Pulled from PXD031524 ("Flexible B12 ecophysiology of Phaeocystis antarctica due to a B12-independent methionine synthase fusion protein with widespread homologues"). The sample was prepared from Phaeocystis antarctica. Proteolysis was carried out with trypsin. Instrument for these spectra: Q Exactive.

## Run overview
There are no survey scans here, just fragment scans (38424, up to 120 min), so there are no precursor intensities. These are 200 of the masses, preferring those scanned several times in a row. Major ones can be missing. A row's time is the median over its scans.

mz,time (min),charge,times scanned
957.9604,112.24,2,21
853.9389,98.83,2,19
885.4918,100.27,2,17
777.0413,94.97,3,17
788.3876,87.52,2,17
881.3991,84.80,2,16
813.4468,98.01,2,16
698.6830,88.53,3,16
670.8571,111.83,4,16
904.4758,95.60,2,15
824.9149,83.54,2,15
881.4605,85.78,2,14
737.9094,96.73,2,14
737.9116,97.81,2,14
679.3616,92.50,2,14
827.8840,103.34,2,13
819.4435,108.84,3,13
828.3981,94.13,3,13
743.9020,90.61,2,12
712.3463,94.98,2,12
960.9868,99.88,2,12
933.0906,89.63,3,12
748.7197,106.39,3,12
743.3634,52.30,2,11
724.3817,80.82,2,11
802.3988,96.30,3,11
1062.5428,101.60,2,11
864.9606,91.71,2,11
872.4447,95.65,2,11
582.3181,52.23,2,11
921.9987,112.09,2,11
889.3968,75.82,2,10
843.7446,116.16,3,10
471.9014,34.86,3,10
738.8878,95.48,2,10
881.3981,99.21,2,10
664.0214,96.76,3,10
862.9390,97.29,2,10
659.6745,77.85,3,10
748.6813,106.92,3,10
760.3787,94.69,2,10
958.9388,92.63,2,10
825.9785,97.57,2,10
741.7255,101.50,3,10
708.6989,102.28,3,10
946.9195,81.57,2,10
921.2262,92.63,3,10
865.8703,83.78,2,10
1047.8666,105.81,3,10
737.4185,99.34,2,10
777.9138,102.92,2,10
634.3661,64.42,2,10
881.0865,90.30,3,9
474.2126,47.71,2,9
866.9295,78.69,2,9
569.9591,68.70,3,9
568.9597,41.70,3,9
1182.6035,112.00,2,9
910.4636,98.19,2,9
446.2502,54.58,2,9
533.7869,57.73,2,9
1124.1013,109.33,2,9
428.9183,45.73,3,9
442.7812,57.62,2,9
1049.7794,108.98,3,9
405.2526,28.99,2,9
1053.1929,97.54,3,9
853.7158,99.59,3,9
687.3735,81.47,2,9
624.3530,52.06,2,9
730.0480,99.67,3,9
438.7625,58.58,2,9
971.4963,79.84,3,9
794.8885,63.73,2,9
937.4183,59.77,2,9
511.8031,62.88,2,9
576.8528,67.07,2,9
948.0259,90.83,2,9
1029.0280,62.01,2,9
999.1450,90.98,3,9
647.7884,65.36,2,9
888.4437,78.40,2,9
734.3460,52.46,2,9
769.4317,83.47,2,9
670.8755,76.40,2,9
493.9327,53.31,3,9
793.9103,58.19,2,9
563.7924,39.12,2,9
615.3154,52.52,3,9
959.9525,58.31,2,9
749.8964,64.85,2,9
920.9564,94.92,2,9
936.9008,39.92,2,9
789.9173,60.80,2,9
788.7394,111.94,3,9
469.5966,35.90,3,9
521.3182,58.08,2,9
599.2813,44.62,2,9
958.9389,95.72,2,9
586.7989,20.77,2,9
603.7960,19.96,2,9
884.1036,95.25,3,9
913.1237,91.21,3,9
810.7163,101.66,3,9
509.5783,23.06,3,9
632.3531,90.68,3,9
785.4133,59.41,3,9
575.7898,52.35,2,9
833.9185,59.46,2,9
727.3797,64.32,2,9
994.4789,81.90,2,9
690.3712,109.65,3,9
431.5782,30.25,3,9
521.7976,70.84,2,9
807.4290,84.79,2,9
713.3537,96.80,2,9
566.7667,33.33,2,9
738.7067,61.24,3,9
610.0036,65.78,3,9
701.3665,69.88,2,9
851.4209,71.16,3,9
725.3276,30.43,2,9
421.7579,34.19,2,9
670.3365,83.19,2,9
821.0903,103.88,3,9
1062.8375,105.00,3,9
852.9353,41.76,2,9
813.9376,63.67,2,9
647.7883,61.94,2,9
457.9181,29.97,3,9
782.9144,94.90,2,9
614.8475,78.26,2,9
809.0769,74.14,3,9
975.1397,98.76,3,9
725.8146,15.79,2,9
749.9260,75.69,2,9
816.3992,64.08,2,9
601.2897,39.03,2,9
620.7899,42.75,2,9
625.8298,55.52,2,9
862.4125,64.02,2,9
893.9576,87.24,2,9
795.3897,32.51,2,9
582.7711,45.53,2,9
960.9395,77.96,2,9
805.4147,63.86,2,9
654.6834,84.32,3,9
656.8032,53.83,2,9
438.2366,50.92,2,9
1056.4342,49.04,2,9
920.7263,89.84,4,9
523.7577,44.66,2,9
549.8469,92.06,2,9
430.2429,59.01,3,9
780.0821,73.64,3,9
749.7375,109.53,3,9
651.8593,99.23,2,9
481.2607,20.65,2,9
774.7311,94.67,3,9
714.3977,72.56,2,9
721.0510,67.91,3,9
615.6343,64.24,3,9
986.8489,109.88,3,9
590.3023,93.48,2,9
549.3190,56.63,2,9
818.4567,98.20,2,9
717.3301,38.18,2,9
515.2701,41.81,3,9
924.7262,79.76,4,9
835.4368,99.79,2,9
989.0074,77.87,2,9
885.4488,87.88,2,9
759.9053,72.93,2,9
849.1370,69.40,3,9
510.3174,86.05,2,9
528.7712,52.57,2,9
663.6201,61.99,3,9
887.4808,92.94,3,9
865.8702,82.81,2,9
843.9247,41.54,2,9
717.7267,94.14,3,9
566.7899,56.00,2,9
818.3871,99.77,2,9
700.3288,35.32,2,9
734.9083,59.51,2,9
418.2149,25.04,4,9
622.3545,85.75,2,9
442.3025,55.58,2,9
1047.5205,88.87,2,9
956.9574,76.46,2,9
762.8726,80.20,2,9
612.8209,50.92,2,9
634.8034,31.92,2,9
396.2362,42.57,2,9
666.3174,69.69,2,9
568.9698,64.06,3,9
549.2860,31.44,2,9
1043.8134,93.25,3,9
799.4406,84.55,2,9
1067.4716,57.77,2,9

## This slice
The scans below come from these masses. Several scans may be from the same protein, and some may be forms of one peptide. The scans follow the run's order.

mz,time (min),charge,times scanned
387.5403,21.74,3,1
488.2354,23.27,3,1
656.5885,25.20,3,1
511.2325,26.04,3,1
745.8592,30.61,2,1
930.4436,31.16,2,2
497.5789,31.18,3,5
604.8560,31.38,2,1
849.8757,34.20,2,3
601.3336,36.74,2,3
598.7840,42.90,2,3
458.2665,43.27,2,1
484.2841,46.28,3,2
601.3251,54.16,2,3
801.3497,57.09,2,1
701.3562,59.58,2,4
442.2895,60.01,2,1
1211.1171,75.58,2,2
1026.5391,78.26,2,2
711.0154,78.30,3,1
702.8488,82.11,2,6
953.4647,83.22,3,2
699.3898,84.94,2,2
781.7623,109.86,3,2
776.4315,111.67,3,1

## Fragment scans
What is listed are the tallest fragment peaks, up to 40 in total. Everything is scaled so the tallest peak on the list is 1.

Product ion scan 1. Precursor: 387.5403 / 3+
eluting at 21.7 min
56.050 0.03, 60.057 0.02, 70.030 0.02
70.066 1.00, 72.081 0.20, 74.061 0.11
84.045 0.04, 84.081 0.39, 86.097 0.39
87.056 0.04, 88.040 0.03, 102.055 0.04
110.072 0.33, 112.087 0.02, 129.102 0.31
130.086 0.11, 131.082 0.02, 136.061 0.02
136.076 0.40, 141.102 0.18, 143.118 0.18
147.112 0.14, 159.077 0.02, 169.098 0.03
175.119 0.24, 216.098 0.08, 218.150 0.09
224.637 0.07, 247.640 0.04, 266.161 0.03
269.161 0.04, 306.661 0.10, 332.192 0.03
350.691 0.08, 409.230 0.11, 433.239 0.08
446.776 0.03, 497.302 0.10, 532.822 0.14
Shortlist:
1) HKIDAYTNAK 0.99
Marked peaks: Y immonium (136.076), L/I immonium (86.097), K-NH3 immonium (84.081), H immonium (110.072), y1-H2O (129.102), y1 (147.112), y1^2 (74.061), y1-NH3 (130.086), y2 (218.150), y4 (433.239), b4^2 (247.640), N immonium (87.056), y3 (332.192), D immonium (88.040), b2 (266.161)

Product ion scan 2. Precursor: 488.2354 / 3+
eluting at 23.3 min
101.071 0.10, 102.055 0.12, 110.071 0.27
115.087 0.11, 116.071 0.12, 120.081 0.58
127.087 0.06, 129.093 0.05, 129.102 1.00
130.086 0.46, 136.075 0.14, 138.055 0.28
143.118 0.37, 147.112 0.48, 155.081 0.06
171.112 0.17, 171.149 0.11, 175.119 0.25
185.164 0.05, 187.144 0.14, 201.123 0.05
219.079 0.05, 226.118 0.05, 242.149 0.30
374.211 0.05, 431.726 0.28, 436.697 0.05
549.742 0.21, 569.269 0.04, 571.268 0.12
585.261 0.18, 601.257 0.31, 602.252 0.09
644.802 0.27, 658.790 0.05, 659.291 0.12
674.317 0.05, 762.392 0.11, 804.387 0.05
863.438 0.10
Shortlist:
1) EREADDRPEAFK 0.99
Marked peaks: y1-H2O (129.102), F immonium (120.081), y1 (147.112), y1-NH3 (130.086), b5 (601.257), y7^2 (431.726), b9^2 (549.742), b10^2 (585.261), a1 (102.055), b11^2 (658.790), y6^2 (374.211), b7^2 (436.697)

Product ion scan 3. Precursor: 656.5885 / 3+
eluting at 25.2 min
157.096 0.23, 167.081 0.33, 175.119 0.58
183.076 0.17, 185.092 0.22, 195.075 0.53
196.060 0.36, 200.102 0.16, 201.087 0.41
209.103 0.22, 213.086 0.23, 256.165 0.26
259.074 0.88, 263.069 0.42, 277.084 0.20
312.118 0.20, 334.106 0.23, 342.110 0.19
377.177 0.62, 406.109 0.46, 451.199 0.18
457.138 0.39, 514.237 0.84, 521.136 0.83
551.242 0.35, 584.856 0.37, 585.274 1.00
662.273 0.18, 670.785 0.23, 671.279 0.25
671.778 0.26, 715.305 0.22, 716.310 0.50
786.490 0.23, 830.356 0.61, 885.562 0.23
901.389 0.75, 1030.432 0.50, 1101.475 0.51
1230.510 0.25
Shortlist:
1) EM[Oxidation]M[Oxidation]DAQEAEANMAHSDR 0.99
Marked peaks: y5 (585.274), b2-H2O (259.074), y4 (514.237), b4-H2O (521.136), y8 (901.389), y3 (377.177), y7 (830.356), y1 (175.119), y10 (1101.475), y9 (1030.432), y6 (716.310), b3-H2O (406.109), internal M[Oxidation]D (263.069), internal EA (201.087), y10^2 (551.242), y12-NH3^2 iso1 (671.778), y11 (1230.510), y12-NH3^2 (671.279), internal M[Oxidation]DA (334.106), y12-H2O^2 (670.785), b2-CH4SO (213.086), internal AH (209.103), y13^2 (715.305), b2 (277.084), y8^2 (451.199), internal EA-H2O (183.076), internal AQ (200.102)

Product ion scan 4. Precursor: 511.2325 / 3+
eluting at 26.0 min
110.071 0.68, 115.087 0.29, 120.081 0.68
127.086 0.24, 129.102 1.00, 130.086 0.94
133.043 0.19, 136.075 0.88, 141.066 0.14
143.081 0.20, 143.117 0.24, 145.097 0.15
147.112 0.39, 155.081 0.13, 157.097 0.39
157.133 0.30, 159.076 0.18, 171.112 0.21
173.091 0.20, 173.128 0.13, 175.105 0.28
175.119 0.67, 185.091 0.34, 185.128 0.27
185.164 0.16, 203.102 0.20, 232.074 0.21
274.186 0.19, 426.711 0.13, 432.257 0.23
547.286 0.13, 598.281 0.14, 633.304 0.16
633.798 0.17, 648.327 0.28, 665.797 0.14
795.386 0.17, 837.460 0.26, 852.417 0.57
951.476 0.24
Shortlist:
1) TTAC[Carbamidomethyl]M[Oxidation]VGFTDKER 0.99
Marked peaks: F immonium (120.081), y1 (175.119), y7 (852.417), b2-H2O (185.091), y5 (648.327), a2 (175.105), y8 (951.476), y3 (432.257), b2 (203.102), C(cam) immonium (133.043), y6 (795.386), y4 (547.286), y7^2 (426.711)

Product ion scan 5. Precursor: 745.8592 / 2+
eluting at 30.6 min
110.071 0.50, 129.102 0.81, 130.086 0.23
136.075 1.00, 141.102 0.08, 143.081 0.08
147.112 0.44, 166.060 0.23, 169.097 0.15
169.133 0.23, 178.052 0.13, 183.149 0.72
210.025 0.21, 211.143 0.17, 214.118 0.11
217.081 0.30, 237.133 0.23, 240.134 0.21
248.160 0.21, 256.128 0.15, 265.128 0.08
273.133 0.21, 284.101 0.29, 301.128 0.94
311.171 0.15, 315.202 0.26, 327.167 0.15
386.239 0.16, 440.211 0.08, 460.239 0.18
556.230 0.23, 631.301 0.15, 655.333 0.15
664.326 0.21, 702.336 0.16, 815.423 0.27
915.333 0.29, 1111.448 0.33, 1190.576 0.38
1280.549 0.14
Shortlist:
1) YHSEEIQNEITK 0.90
Marked peaks: Y immonium (136.075), b2 (301.128), y1-H2O (129.102), H immonium (110.071), y1 (147.112), y10 (1190.576), y1-NH3 (130.086), a2 (273.133), y2 (248.160), y11^2 (664.326)

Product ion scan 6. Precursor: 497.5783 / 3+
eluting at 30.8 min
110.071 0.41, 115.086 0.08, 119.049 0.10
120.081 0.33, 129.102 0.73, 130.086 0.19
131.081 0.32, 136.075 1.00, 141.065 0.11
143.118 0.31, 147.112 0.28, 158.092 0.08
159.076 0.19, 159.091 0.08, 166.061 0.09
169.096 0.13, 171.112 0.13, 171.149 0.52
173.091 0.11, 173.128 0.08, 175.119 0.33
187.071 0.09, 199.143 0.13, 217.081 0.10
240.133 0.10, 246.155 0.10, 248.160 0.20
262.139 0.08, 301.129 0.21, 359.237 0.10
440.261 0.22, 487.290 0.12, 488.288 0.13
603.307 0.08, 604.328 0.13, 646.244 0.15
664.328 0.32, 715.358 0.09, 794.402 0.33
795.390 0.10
The same neutral mass as scan 5, in a different charge state and at about the same time. Recurring here: that scan's b2, y1, y2 and y11^2.
Shortlist:
1) YHSEEIQNEITK 0.90
Marked peaks: Y immonium (136.075), y1-H2O (129.102), H immonium (110.071), y11^2 (664.328), y1 (147.112), b2 (301.129), y2 (248.160), y1-NH3 (130.086), b5 (646.244), y5 (604.328), y6-NH3 (715.358)

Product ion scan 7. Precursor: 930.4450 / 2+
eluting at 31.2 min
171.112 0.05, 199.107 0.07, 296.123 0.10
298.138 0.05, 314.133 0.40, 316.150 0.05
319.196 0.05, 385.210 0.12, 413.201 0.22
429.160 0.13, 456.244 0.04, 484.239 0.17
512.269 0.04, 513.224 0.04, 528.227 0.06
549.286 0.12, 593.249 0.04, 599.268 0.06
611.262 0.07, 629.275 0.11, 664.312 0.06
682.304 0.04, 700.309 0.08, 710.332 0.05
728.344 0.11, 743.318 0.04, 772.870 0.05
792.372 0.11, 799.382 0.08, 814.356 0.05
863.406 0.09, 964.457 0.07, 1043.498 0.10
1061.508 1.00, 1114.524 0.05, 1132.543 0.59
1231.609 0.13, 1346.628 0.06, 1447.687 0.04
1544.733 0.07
Shortlist:
1) VTDPTDVAPTAGADTEATK 0.99
Marked peaks: y11 (1061.508), y12 (1132.543), internal TDP (314.133), b4 (413.201), internal PTDVA (484.239), y13 (1231.609), internal DPTD (429.160), a4 (385.210), y5 (549.286), b7 (728.344), y8 (792.372), b6 (629.275), y11-H2O (1043.498), internal TDP-H2O (296.123), y9 (863.406), b8 (799.382), y16 (1544.733), internal PT (199.107), b6-H2O (611.262), y10 (964.457), y14 (1346.628), y6 (664.312), b3-H2O (298.138), internal VA (171.112), y16^2 (772.870), y3 (319.196), y12-H2O (1114.524), b3 (316.150), b7-H2O (710.332), internal PTAGAD (513.224), y15 (1447.687)

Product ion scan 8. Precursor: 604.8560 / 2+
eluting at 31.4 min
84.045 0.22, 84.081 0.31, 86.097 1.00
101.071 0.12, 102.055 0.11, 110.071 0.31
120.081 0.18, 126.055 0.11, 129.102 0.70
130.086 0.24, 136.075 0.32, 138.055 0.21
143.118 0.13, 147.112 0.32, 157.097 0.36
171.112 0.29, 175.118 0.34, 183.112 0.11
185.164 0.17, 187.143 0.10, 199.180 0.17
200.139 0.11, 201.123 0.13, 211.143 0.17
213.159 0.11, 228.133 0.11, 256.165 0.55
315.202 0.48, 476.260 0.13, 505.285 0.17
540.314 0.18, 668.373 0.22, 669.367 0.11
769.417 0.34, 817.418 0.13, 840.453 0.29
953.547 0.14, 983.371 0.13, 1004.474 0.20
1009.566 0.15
Shortlist:
1) GVVLATGAGPAPAK 0.90
Marked peaks: L/I immonium (86.097), a2 (129.102), b3 (256.165), y3 (315.202), b2 (157.097), y9 (769.417), y1 (147.112), K-NH3 immonium (84.081), y10 (840.453), y1-NH3 (130.086), y8 (668.373), y6 (540.314), internal VL-CO (185.164), y11 (953.547), y2-NH3 (201.123), y2-H2O (200.139), internal VL (213.159)

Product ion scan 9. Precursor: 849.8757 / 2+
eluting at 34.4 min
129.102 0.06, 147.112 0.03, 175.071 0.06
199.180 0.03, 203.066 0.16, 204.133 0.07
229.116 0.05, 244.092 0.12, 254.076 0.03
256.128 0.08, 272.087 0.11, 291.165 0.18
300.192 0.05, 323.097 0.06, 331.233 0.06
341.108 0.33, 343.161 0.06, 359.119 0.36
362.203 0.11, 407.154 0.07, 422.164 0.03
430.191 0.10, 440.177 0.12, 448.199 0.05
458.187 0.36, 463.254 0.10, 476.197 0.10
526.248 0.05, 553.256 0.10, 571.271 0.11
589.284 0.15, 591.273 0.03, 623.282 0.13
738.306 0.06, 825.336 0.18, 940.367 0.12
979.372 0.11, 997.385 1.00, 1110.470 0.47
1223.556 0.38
Shortlist: unassigned

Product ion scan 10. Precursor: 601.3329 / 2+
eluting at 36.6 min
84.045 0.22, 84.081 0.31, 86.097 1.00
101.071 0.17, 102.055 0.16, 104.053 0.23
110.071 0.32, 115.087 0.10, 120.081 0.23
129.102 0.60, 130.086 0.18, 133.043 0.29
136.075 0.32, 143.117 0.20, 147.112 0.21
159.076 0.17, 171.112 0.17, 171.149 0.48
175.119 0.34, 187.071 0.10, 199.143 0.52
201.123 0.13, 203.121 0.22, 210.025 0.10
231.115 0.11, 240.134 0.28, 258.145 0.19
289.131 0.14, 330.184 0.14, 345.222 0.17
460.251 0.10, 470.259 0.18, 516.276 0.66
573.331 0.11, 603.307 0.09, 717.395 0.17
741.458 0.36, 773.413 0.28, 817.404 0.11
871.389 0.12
Shortlist:
1) SLELRLDEAR 0.55
2) KDLGIALDEAR selected as M+1 0.30
Marked peaks (first sequence): L/I immonium (86.097), y1 (175.119), E-H2O immonium (84.045), E immonium (102.055), b2 (201.123), y5 (603.307)

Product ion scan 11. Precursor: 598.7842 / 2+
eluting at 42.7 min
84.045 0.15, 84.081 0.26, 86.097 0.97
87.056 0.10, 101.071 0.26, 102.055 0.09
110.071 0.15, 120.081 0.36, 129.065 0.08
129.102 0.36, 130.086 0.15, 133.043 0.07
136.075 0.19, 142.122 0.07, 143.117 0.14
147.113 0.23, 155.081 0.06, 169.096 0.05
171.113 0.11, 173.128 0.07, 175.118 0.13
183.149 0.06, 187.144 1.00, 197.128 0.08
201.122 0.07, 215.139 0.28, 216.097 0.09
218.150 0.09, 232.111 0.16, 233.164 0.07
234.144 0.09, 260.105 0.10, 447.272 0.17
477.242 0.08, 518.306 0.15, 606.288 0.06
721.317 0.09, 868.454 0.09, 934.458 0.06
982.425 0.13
Shortlist:
1) TLNFDEC[Carbamidomethyl]VAK 0.99
Marked peaks: a2 (187.144), L/I immonium (86.097), F immonium (120.081), y1-H2O (129.102), b2 (215.139), K-NH3 immonium (84.081), y1 (147.113), internal C[Carbamidomethyl]V-CO (232.111), y1-NH3 (130.086), E-H2O immonium (84.045), internal VA-CO (143.117), y8 (982.425), internal VA (171.113), N immonium (87.056), internal C[Carbamidomethyl]V (260.105), y2 (218.150), E immonium (102.055), y6 (721.317), b2-H2O (197.128), C(cam) immonium (133.043), y2-NH3 (201.122), y5 (606.288)

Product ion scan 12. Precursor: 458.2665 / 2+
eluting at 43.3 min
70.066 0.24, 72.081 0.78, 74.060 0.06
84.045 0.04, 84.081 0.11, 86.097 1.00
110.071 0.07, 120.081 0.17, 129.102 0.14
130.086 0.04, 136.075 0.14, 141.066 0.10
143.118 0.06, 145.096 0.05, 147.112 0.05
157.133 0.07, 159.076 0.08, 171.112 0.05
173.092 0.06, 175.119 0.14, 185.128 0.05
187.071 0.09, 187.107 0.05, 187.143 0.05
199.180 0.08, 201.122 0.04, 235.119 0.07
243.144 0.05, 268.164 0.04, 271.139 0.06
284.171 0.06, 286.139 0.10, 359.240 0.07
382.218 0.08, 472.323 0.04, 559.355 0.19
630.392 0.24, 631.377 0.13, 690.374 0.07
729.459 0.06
Shortlist:
1) ADVASIIAR 0.99
Marked peaks: L/I immonium (86.097), V immonium (72.081), y6 (630.392), y5 (559.355), y1 (175.119), b3 (286.139), b2 (187.071), a2 (159.076), y3 (359.240), internal IA-CO (157.133), internal VA-CO (143.118), y7 (729.459), internal VA (171.112), internal IA (185.128), y4 (472.323), internal SI (201.122)

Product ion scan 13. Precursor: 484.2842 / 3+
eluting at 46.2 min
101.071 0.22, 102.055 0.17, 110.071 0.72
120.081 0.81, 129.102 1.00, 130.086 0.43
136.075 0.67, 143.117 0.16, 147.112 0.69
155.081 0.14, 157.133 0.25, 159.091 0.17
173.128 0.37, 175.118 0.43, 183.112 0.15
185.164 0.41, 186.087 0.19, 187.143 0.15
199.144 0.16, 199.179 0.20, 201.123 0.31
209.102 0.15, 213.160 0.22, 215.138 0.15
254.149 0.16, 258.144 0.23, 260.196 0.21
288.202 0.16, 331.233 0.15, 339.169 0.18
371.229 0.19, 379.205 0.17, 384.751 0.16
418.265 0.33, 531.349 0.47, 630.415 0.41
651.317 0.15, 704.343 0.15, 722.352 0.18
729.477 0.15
Shortlist:
1) LQHANSAVVLSAIK 0.99
Marked peaks: y1-H2O (129.102), H immonium (110.071), y1 (147.112), y5 (531.349), y1-NH3 (130.086), y6 (630.415), y4 (418.265), y4-NH3^2 (201.123), internal SAV (258.144), Q immonium (101.071), y2 (260.196), internal VLSA (371.229), b7 (722.352), b3 (379.205), y7 (729.477), b7-H2O (704.343), b6 (651.317), y3 (331.233)

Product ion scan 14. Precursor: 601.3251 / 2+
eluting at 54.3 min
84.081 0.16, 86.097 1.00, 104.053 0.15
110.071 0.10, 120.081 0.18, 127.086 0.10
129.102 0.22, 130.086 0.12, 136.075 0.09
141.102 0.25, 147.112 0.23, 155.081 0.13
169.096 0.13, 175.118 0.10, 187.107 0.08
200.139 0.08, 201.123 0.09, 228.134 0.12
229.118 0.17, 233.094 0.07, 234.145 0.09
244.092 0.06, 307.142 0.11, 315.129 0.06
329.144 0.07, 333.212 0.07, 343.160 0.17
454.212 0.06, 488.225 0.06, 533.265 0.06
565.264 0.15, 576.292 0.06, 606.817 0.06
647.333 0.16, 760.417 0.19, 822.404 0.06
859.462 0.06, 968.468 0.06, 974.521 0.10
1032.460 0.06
Shortlist:
1) GGIDVLANEVSK 0.99
Marked peaks: L/I immonium (86.097), y1 (147.112), y1-H2O (129.102), y7 (760.417), internal ID (229.118), b4 (343.160), K-NH3 immonium (84.081), y6 (647.333), internal VS-H2O (169.096), y1-NH3 (130.086), b3 (228.134), y9 (974.521), internal ID-CO (201.123), y2 (234.145), internal VS (187.107), a3 (200.139), y3 (333.212), y5 (576.292), internal ANE (315.129), internal NE (244.092)

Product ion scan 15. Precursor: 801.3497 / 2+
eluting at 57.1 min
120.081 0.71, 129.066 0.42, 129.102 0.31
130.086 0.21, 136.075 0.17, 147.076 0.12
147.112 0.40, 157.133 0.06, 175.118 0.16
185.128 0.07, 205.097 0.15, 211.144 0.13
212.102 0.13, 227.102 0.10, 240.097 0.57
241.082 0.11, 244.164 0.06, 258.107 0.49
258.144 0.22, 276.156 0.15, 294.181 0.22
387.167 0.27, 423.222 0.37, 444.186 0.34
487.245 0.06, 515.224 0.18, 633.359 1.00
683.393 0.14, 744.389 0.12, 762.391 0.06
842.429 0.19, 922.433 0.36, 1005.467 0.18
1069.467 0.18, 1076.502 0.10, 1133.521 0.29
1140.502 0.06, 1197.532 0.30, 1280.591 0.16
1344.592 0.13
Shortlist:
1) EQFGAM[Oxidation]C[Carbamidomethyl]EPLFEK 0.99
Marked peaks: y5 (633.359), F immonium (120.081), b2-H2O (240.097), b2 (258.107), internal GA (129.066), y1 (147.112), y3 (423.222), y7 (922.433), b4-H2O (444.186), y1-H2O (129.102), y10 (1197.532), y10-CH4SO (1133.521), b3-H2O (387.167), y2-H2O (258.144), y1-NH3 (130.086), y8-CH4SO (1005.467), b5-H2O (515.224), y8 (1069.467), y11-CH4SO (1280.591), y2 (276.156), internal FG (205.097), y11 (1344.592), internal PL (211.144), y6-H2O (744.389), b2-NH3 (241.082), y9-CH4SO (1076.502), internal EP (227.102), y9 (1140.502)

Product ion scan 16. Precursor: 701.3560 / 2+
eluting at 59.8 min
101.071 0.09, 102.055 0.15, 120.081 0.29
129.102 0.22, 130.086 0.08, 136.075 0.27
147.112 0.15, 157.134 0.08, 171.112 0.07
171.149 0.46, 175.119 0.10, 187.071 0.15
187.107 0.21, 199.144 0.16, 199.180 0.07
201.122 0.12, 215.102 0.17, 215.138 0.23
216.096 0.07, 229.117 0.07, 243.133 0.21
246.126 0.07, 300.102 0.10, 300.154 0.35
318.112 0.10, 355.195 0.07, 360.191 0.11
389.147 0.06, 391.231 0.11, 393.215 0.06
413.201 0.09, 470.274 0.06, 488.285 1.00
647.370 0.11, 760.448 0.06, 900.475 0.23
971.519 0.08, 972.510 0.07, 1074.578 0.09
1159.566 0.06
Shortlist:
1) IEGMAPTVDPPFK 0.99
Marked peaks: y4 (488.285), b3 (300.154), F immonium (120.081), a2 (215.138), y8 (900.475), y1-H2O (129.102), internal VD-CO (187.107), b2 (243.133), internal VD (215.102), E immonium (102.055), y1 (147.112), internal EG (187.071), internal TV (201.122), y3 (391.231), internal EGM (318.112), internal EGM-H2O (300.102), internal PTVD (413.201), y1-NH3 (130.086), y9 (971.519), y7-H2O^2 (393.215), internal EGMA (389.147), y4-H2O (470.274), y11 (1159.566)

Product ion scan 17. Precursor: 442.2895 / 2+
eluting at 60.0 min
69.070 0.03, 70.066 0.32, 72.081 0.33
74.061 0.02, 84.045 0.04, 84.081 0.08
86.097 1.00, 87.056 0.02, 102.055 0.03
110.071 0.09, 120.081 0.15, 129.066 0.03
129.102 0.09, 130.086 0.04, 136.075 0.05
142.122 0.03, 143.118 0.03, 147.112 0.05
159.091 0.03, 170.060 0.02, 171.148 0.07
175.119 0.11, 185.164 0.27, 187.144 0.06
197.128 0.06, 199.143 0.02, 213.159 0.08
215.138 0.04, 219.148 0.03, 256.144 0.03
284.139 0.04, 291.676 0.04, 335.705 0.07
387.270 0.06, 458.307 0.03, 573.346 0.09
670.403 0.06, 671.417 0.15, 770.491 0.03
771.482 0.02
Shortlist:
1) IVGLNVLR 0.95
Marked peaks: L/I immonium (86.097), V immonium (72.081), a2 (185.164), y6 (671.417), y1 (175.119), b2 (213.159), y3 (387.270), y7 (770.491), N immonium (87.056)

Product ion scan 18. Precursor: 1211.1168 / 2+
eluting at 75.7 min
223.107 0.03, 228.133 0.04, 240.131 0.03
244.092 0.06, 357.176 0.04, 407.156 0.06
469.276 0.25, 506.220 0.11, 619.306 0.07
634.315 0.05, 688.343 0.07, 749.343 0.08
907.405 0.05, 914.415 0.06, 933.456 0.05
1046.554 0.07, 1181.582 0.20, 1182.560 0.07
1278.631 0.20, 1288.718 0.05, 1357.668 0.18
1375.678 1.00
Shortlist:
1) INEYVISNIPPGPLGDDGTPGPAK 0.90
Marked peaks: y15 (1375.678), y5 (469.276), y13 (1181.582), y14 (1278.631), y15-H2O (1357.668), internal NEYV (506.220), b9 (1046.554), b5 (619.306), y15^2 (688.343), internal NEY (407.156), internal NE (244.092), y10 (914.415), b8 (933.456), b3 (357.176), b2 (228.133)

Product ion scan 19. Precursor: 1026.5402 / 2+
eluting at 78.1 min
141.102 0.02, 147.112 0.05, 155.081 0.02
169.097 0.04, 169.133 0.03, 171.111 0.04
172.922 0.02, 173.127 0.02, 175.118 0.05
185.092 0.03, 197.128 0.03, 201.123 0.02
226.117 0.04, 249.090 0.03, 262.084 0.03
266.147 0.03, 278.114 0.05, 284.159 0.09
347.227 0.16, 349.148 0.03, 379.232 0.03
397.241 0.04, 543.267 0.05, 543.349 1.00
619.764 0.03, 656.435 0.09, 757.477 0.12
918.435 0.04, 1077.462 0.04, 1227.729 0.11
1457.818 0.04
Shortlist:
1) VAYNM[Oxidation]TESLGNVTIPVSLK 0.90
Marked peaks: y5 (543.349), y3 (347.227), y7 (757.477), y12 (1227.729), internal PVS (284.159), y6 (656.435), y1 (147.112), internal YN (278.114), y14 (1457.818), internal IPVS (397.241), b2 (171.111), internal AYN (349.148), internal NM[Oxidation] (262.084), internal PV (197.128), internal PVS-H2O (266.147), internal PV-CO (169.133), internal M[Oxidation]T (249.090), internal SL (201.123), internal SL-CO (173.127)

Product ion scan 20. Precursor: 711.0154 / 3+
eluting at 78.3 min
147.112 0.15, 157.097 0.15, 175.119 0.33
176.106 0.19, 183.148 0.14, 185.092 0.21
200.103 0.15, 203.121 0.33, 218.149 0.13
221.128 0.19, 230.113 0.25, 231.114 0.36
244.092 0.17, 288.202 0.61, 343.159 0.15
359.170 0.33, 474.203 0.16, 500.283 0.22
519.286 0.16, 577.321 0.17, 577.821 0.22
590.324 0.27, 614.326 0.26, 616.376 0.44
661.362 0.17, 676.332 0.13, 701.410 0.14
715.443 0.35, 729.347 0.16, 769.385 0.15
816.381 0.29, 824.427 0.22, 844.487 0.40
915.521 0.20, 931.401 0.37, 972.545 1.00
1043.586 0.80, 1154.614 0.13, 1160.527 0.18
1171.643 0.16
Shortlist:
1) MVQDVLTLATQDSDNPDLR 0.99
Marked peaks: y2 (288.202), y8 (931.401), b2 (231.114), b3 (359.170), y1 (175.119), a2 (203.121), y7 (816.381), y5 (614.326), y4 (500.283), y10 (1160.527), y6 (729.347), b4 (474.203), internal VQD (343.159), b7-H2O (769.385)

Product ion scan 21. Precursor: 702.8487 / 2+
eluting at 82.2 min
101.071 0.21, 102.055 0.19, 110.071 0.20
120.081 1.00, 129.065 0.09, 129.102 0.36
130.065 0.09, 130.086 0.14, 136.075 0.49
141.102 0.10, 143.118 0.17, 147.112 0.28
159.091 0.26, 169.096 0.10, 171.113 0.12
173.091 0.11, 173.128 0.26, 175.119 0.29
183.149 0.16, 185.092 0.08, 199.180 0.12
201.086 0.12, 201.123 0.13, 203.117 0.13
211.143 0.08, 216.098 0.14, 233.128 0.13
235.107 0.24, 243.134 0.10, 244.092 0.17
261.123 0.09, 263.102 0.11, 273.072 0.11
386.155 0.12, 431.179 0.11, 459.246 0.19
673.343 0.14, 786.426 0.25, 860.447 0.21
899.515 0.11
Shortlist:
1) DFNELLVDHFR 0.99
Marked peaks: F immonium (120.081), y1 (175.119), y6 (786.426), a2 (235.107), H immonium (110.071), E immonium (102.055), y3 (459.246), y5 (673.343), y7 (899.515), b2 (263.102)

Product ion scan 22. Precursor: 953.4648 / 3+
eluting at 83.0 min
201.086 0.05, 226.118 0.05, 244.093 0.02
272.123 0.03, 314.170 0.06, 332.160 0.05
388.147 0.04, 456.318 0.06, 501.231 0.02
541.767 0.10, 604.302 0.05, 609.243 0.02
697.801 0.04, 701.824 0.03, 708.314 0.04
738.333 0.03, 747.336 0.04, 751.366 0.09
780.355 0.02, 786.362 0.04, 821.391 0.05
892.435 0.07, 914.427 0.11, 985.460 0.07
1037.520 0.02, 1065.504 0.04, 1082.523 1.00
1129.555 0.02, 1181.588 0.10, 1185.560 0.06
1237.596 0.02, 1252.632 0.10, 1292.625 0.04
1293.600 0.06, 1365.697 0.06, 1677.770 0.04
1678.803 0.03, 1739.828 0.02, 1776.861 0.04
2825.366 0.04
Shortlist:
1) IAEADQSAPVHDC[Carbamidomethyl]VLAVPAYFTQAER 0.99
Marked peaks: y9 (1082.523), y7 (914.427), y9^2 (541.767), y10 (1181.588), y11 (1252.632), y6 (751.366), y8 (985.460), y12 (1365.697), b3 (314.170), internal PAY (332.160), internal AE (201.086), y5 (604.302), internal PVHDC[Carbamidomethyl]V (708.314), b14^2 (747.336), b17 (1776.861), b16 (1677.770), y9-NH3 (1065.504), b13^2 (697.801), b8 (786.362), b14-H2O^2 (738.333), internal AEA (272.123), internal PVHDC[Carbamidomethyl] (609.243), internal DQ (244.093), y15 (1739.828), y22^2 (1237.596)

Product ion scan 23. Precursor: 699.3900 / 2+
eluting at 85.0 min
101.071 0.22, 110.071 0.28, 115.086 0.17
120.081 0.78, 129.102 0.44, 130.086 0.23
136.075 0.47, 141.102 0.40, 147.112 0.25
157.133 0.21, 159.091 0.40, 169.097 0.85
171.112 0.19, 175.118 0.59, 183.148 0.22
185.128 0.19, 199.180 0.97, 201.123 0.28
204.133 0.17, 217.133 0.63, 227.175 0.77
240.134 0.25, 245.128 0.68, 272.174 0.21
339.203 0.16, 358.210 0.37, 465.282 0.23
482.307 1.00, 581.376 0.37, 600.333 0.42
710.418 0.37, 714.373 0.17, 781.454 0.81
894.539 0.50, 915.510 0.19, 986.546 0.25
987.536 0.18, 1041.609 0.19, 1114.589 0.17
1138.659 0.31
Shortlist:
1) IILSAWNPADLGK 0.90
Marked peaks: a2 (199.180), b2 (227.175), y1-H2O (129.102), y6 (600.333), W immonium (159.091), y1 (147.112), y1-NH3 (130.086), y7 (714.373), y2 (204.133)

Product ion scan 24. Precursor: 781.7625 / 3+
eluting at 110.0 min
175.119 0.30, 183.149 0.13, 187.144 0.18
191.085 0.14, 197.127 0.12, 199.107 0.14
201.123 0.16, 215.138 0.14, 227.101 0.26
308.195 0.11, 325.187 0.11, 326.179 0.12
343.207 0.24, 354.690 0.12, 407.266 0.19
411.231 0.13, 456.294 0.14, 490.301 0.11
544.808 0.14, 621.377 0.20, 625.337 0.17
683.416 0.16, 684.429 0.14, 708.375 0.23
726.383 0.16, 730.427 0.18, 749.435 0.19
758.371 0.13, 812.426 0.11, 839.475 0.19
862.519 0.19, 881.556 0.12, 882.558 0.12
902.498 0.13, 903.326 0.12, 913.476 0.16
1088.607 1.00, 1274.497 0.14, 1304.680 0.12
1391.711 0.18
Shortlist:
1) M[Oxidation]APPLVTLLSSEPEIQYVALR 0.90
Marked peaks: y9 (1088.607), y1 (175.119), internal EP (227.101), b7-H2O (708.375), y5 (621.377), y7 (862.519), y6 (749.435), internal PPLV (407.266), b8 (839.475), y12 (1391.711), internal TL-CO (187.144), b6 (625.337), internal VT (201.123), b7 (726.383), a2 (191.085), y9^2 (544.808), internal TL (215.138), internal EP-CO (199.107), y11 (1304.680), internal TL-H2O (197.127), internal PPL (308.195)

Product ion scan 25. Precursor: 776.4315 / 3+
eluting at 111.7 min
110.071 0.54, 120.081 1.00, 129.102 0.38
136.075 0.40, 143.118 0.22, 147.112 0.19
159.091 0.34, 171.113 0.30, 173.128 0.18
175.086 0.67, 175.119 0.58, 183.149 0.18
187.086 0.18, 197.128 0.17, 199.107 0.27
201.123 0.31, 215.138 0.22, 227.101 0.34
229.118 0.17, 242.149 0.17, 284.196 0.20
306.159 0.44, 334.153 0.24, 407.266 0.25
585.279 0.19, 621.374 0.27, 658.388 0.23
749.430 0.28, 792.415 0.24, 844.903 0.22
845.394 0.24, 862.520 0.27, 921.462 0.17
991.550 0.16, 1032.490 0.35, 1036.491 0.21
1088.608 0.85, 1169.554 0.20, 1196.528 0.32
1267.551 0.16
Relative to scan 24, the neutral mass is about 15.99 Da lighter. The peaks in common include scan 24's y1, y5, y6, y7 and y9.
Shortlist:
1) MAPPLVTLLSSEPEIQYVALR 0.90
Marked peaks: y9 (1088.608), y1 (175.119), Y immonium (136.075), y6 (749.430), y5 (621.374), y7 (862.520), internal PPLV (407.266), internal VAL (284.196), y8 (991.550)

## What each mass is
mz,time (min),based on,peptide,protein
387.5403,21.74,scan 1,HKIDAYTNAK,Heat shock protein 70 (A0A7S0NFU7)
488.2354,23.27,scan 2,EREADDRPEAFK,Heat shock protein 70 (A0A7S0NFU7)
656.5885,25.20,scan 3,EM[Oxidation]M[Oxidation]DAQEAEANMAHSDR,Heat shock protein 70 (A0A7S0NFU7)
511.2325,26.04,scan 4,TTAC[Carbamidomethyl]M[Oxidation]VGFTDKER,Heat shock protein 70 (A0A7S0NFU7)
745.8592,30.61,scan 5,YHSEEIQNEITK,Heat shock protein 70 (A0A7S0NFU7)
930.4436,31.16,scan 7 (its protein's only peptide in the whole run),VTDPTDVAPTAGADTEATK,Uncharacterized protein (A0A7S0HK02) (rests on one peptide)
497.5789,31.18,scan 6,YHSEEIQNEITK,Heat shock protein 70 (A0A7S0NFU7)
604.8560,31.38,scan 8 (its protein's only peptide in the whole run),GVVLATGAGPAPAK,FAD/NAD(P)-binding domain-containing protein (A0A7S0H862) (rests on one peptide)
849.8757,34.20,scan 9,unassigned,-
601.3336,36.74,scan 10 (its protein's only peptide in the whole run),SLELRLDEAR (uncertain),"Uncharacterized protein (A0A7S0DZA5), if the peptide is right (rests on one peptide)"
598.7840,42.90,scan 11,TLNFDEC[Carbamidomethyl]VAK,Heat shock protein 70 (A0A7S0NFU7)
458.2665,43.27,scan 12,ADVASIIAR,Heat shock protein 70 (A0A7S0NFU7)
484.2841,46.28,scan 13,LQHANSAVVLSAIK,Clathrin/coatomer adaptor adaptin-like N-terminal domain-containing protein (A0A7S0NE38)
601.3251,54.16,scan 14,GGIDVLANEVSK,Heat shock protein 70 (A0A7S0NFU7)
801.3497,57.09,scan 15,EQFGAM[Oxidation]C[Carbamidomethyl]EPLFEK,Heat shock protein 70 (A0A7S0NFU7)
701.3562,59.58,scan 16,IEGMAPTVDPPFK,Heat shock protein 70 (A0A7S0NFU7)
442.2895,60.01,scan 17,IVGLNVLR,Heat shock protein 70 (A0A7S0NFU7)
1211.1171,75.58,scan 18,INEYVISNIPPGPLGDDGTPGPAK,Heat shock protein 70 (A0A7S0NFU7)
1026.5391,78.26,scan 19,VAYNM[Oxidation]TESLGNVTIPVSLK,Heat shock protein 70 (A0A7S0NFU7)
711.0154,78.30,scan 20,MVQDVLTLATQDSDNPDLR,Clathrin/coatomer adaptor adaptin-like N-terminal domain-containing protein (A0A7S0NE38)
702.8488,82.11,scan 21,DFNELLVDHFR,Heat shock protein 70 (A0A7S0NFU7)
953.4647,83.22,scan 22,IAEADQSAPVHDC[Carbamidomethyl]VLAVPAYFTQAER,Heat shock protein 70 (A0A7S0NFU7)
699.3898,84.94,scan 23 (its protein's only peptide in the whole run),IILSAWNPADLGK,Bifunctional dihydrofolate reductase-thymidylate synthase (A0A7S0NCI7) (rests on one peptide)
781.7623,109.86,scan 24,M[Oxidation]APPLVTLLSSEPEIQYVALR,Clathrin/coatomer adaptor adaptin-like N-terminal domain-containing protein (A0A7S0NE38)
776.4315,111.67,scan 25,MAPPLVTLLSSEPEIQYVALR,Clathrin/coatomer adaptor adaptin-like N-terminal domain-containing protein (A0A7S0NE38)

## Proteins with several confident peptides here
- Scans 1, 2, 3, 4, 5, 6, 11, 12, 14, 15, 16, 17, 18, 19, 21 and 22: 15 peptides of Heat shock protein 70 (PANT1444_LOCUS20574, A0A7S0NFU7). These scans cover residues 21-32, 34-46, 75-105, 127-152, 161-168, 232-242, 249-258, 300-312, 361-370, 481-504, 616-632, 703-723 and 772-784 of its 858 residues.
- Scans 13, 20, 24 and 25: 3 peptides of Clathrin/coatomer adaptor adaptin-like N-terminal domain-containing protein (PANT1444_LOCUS19258, A0A7S0NE38). These scans cover residues 283-296, 318-338 and 536-554 of its 700 residues.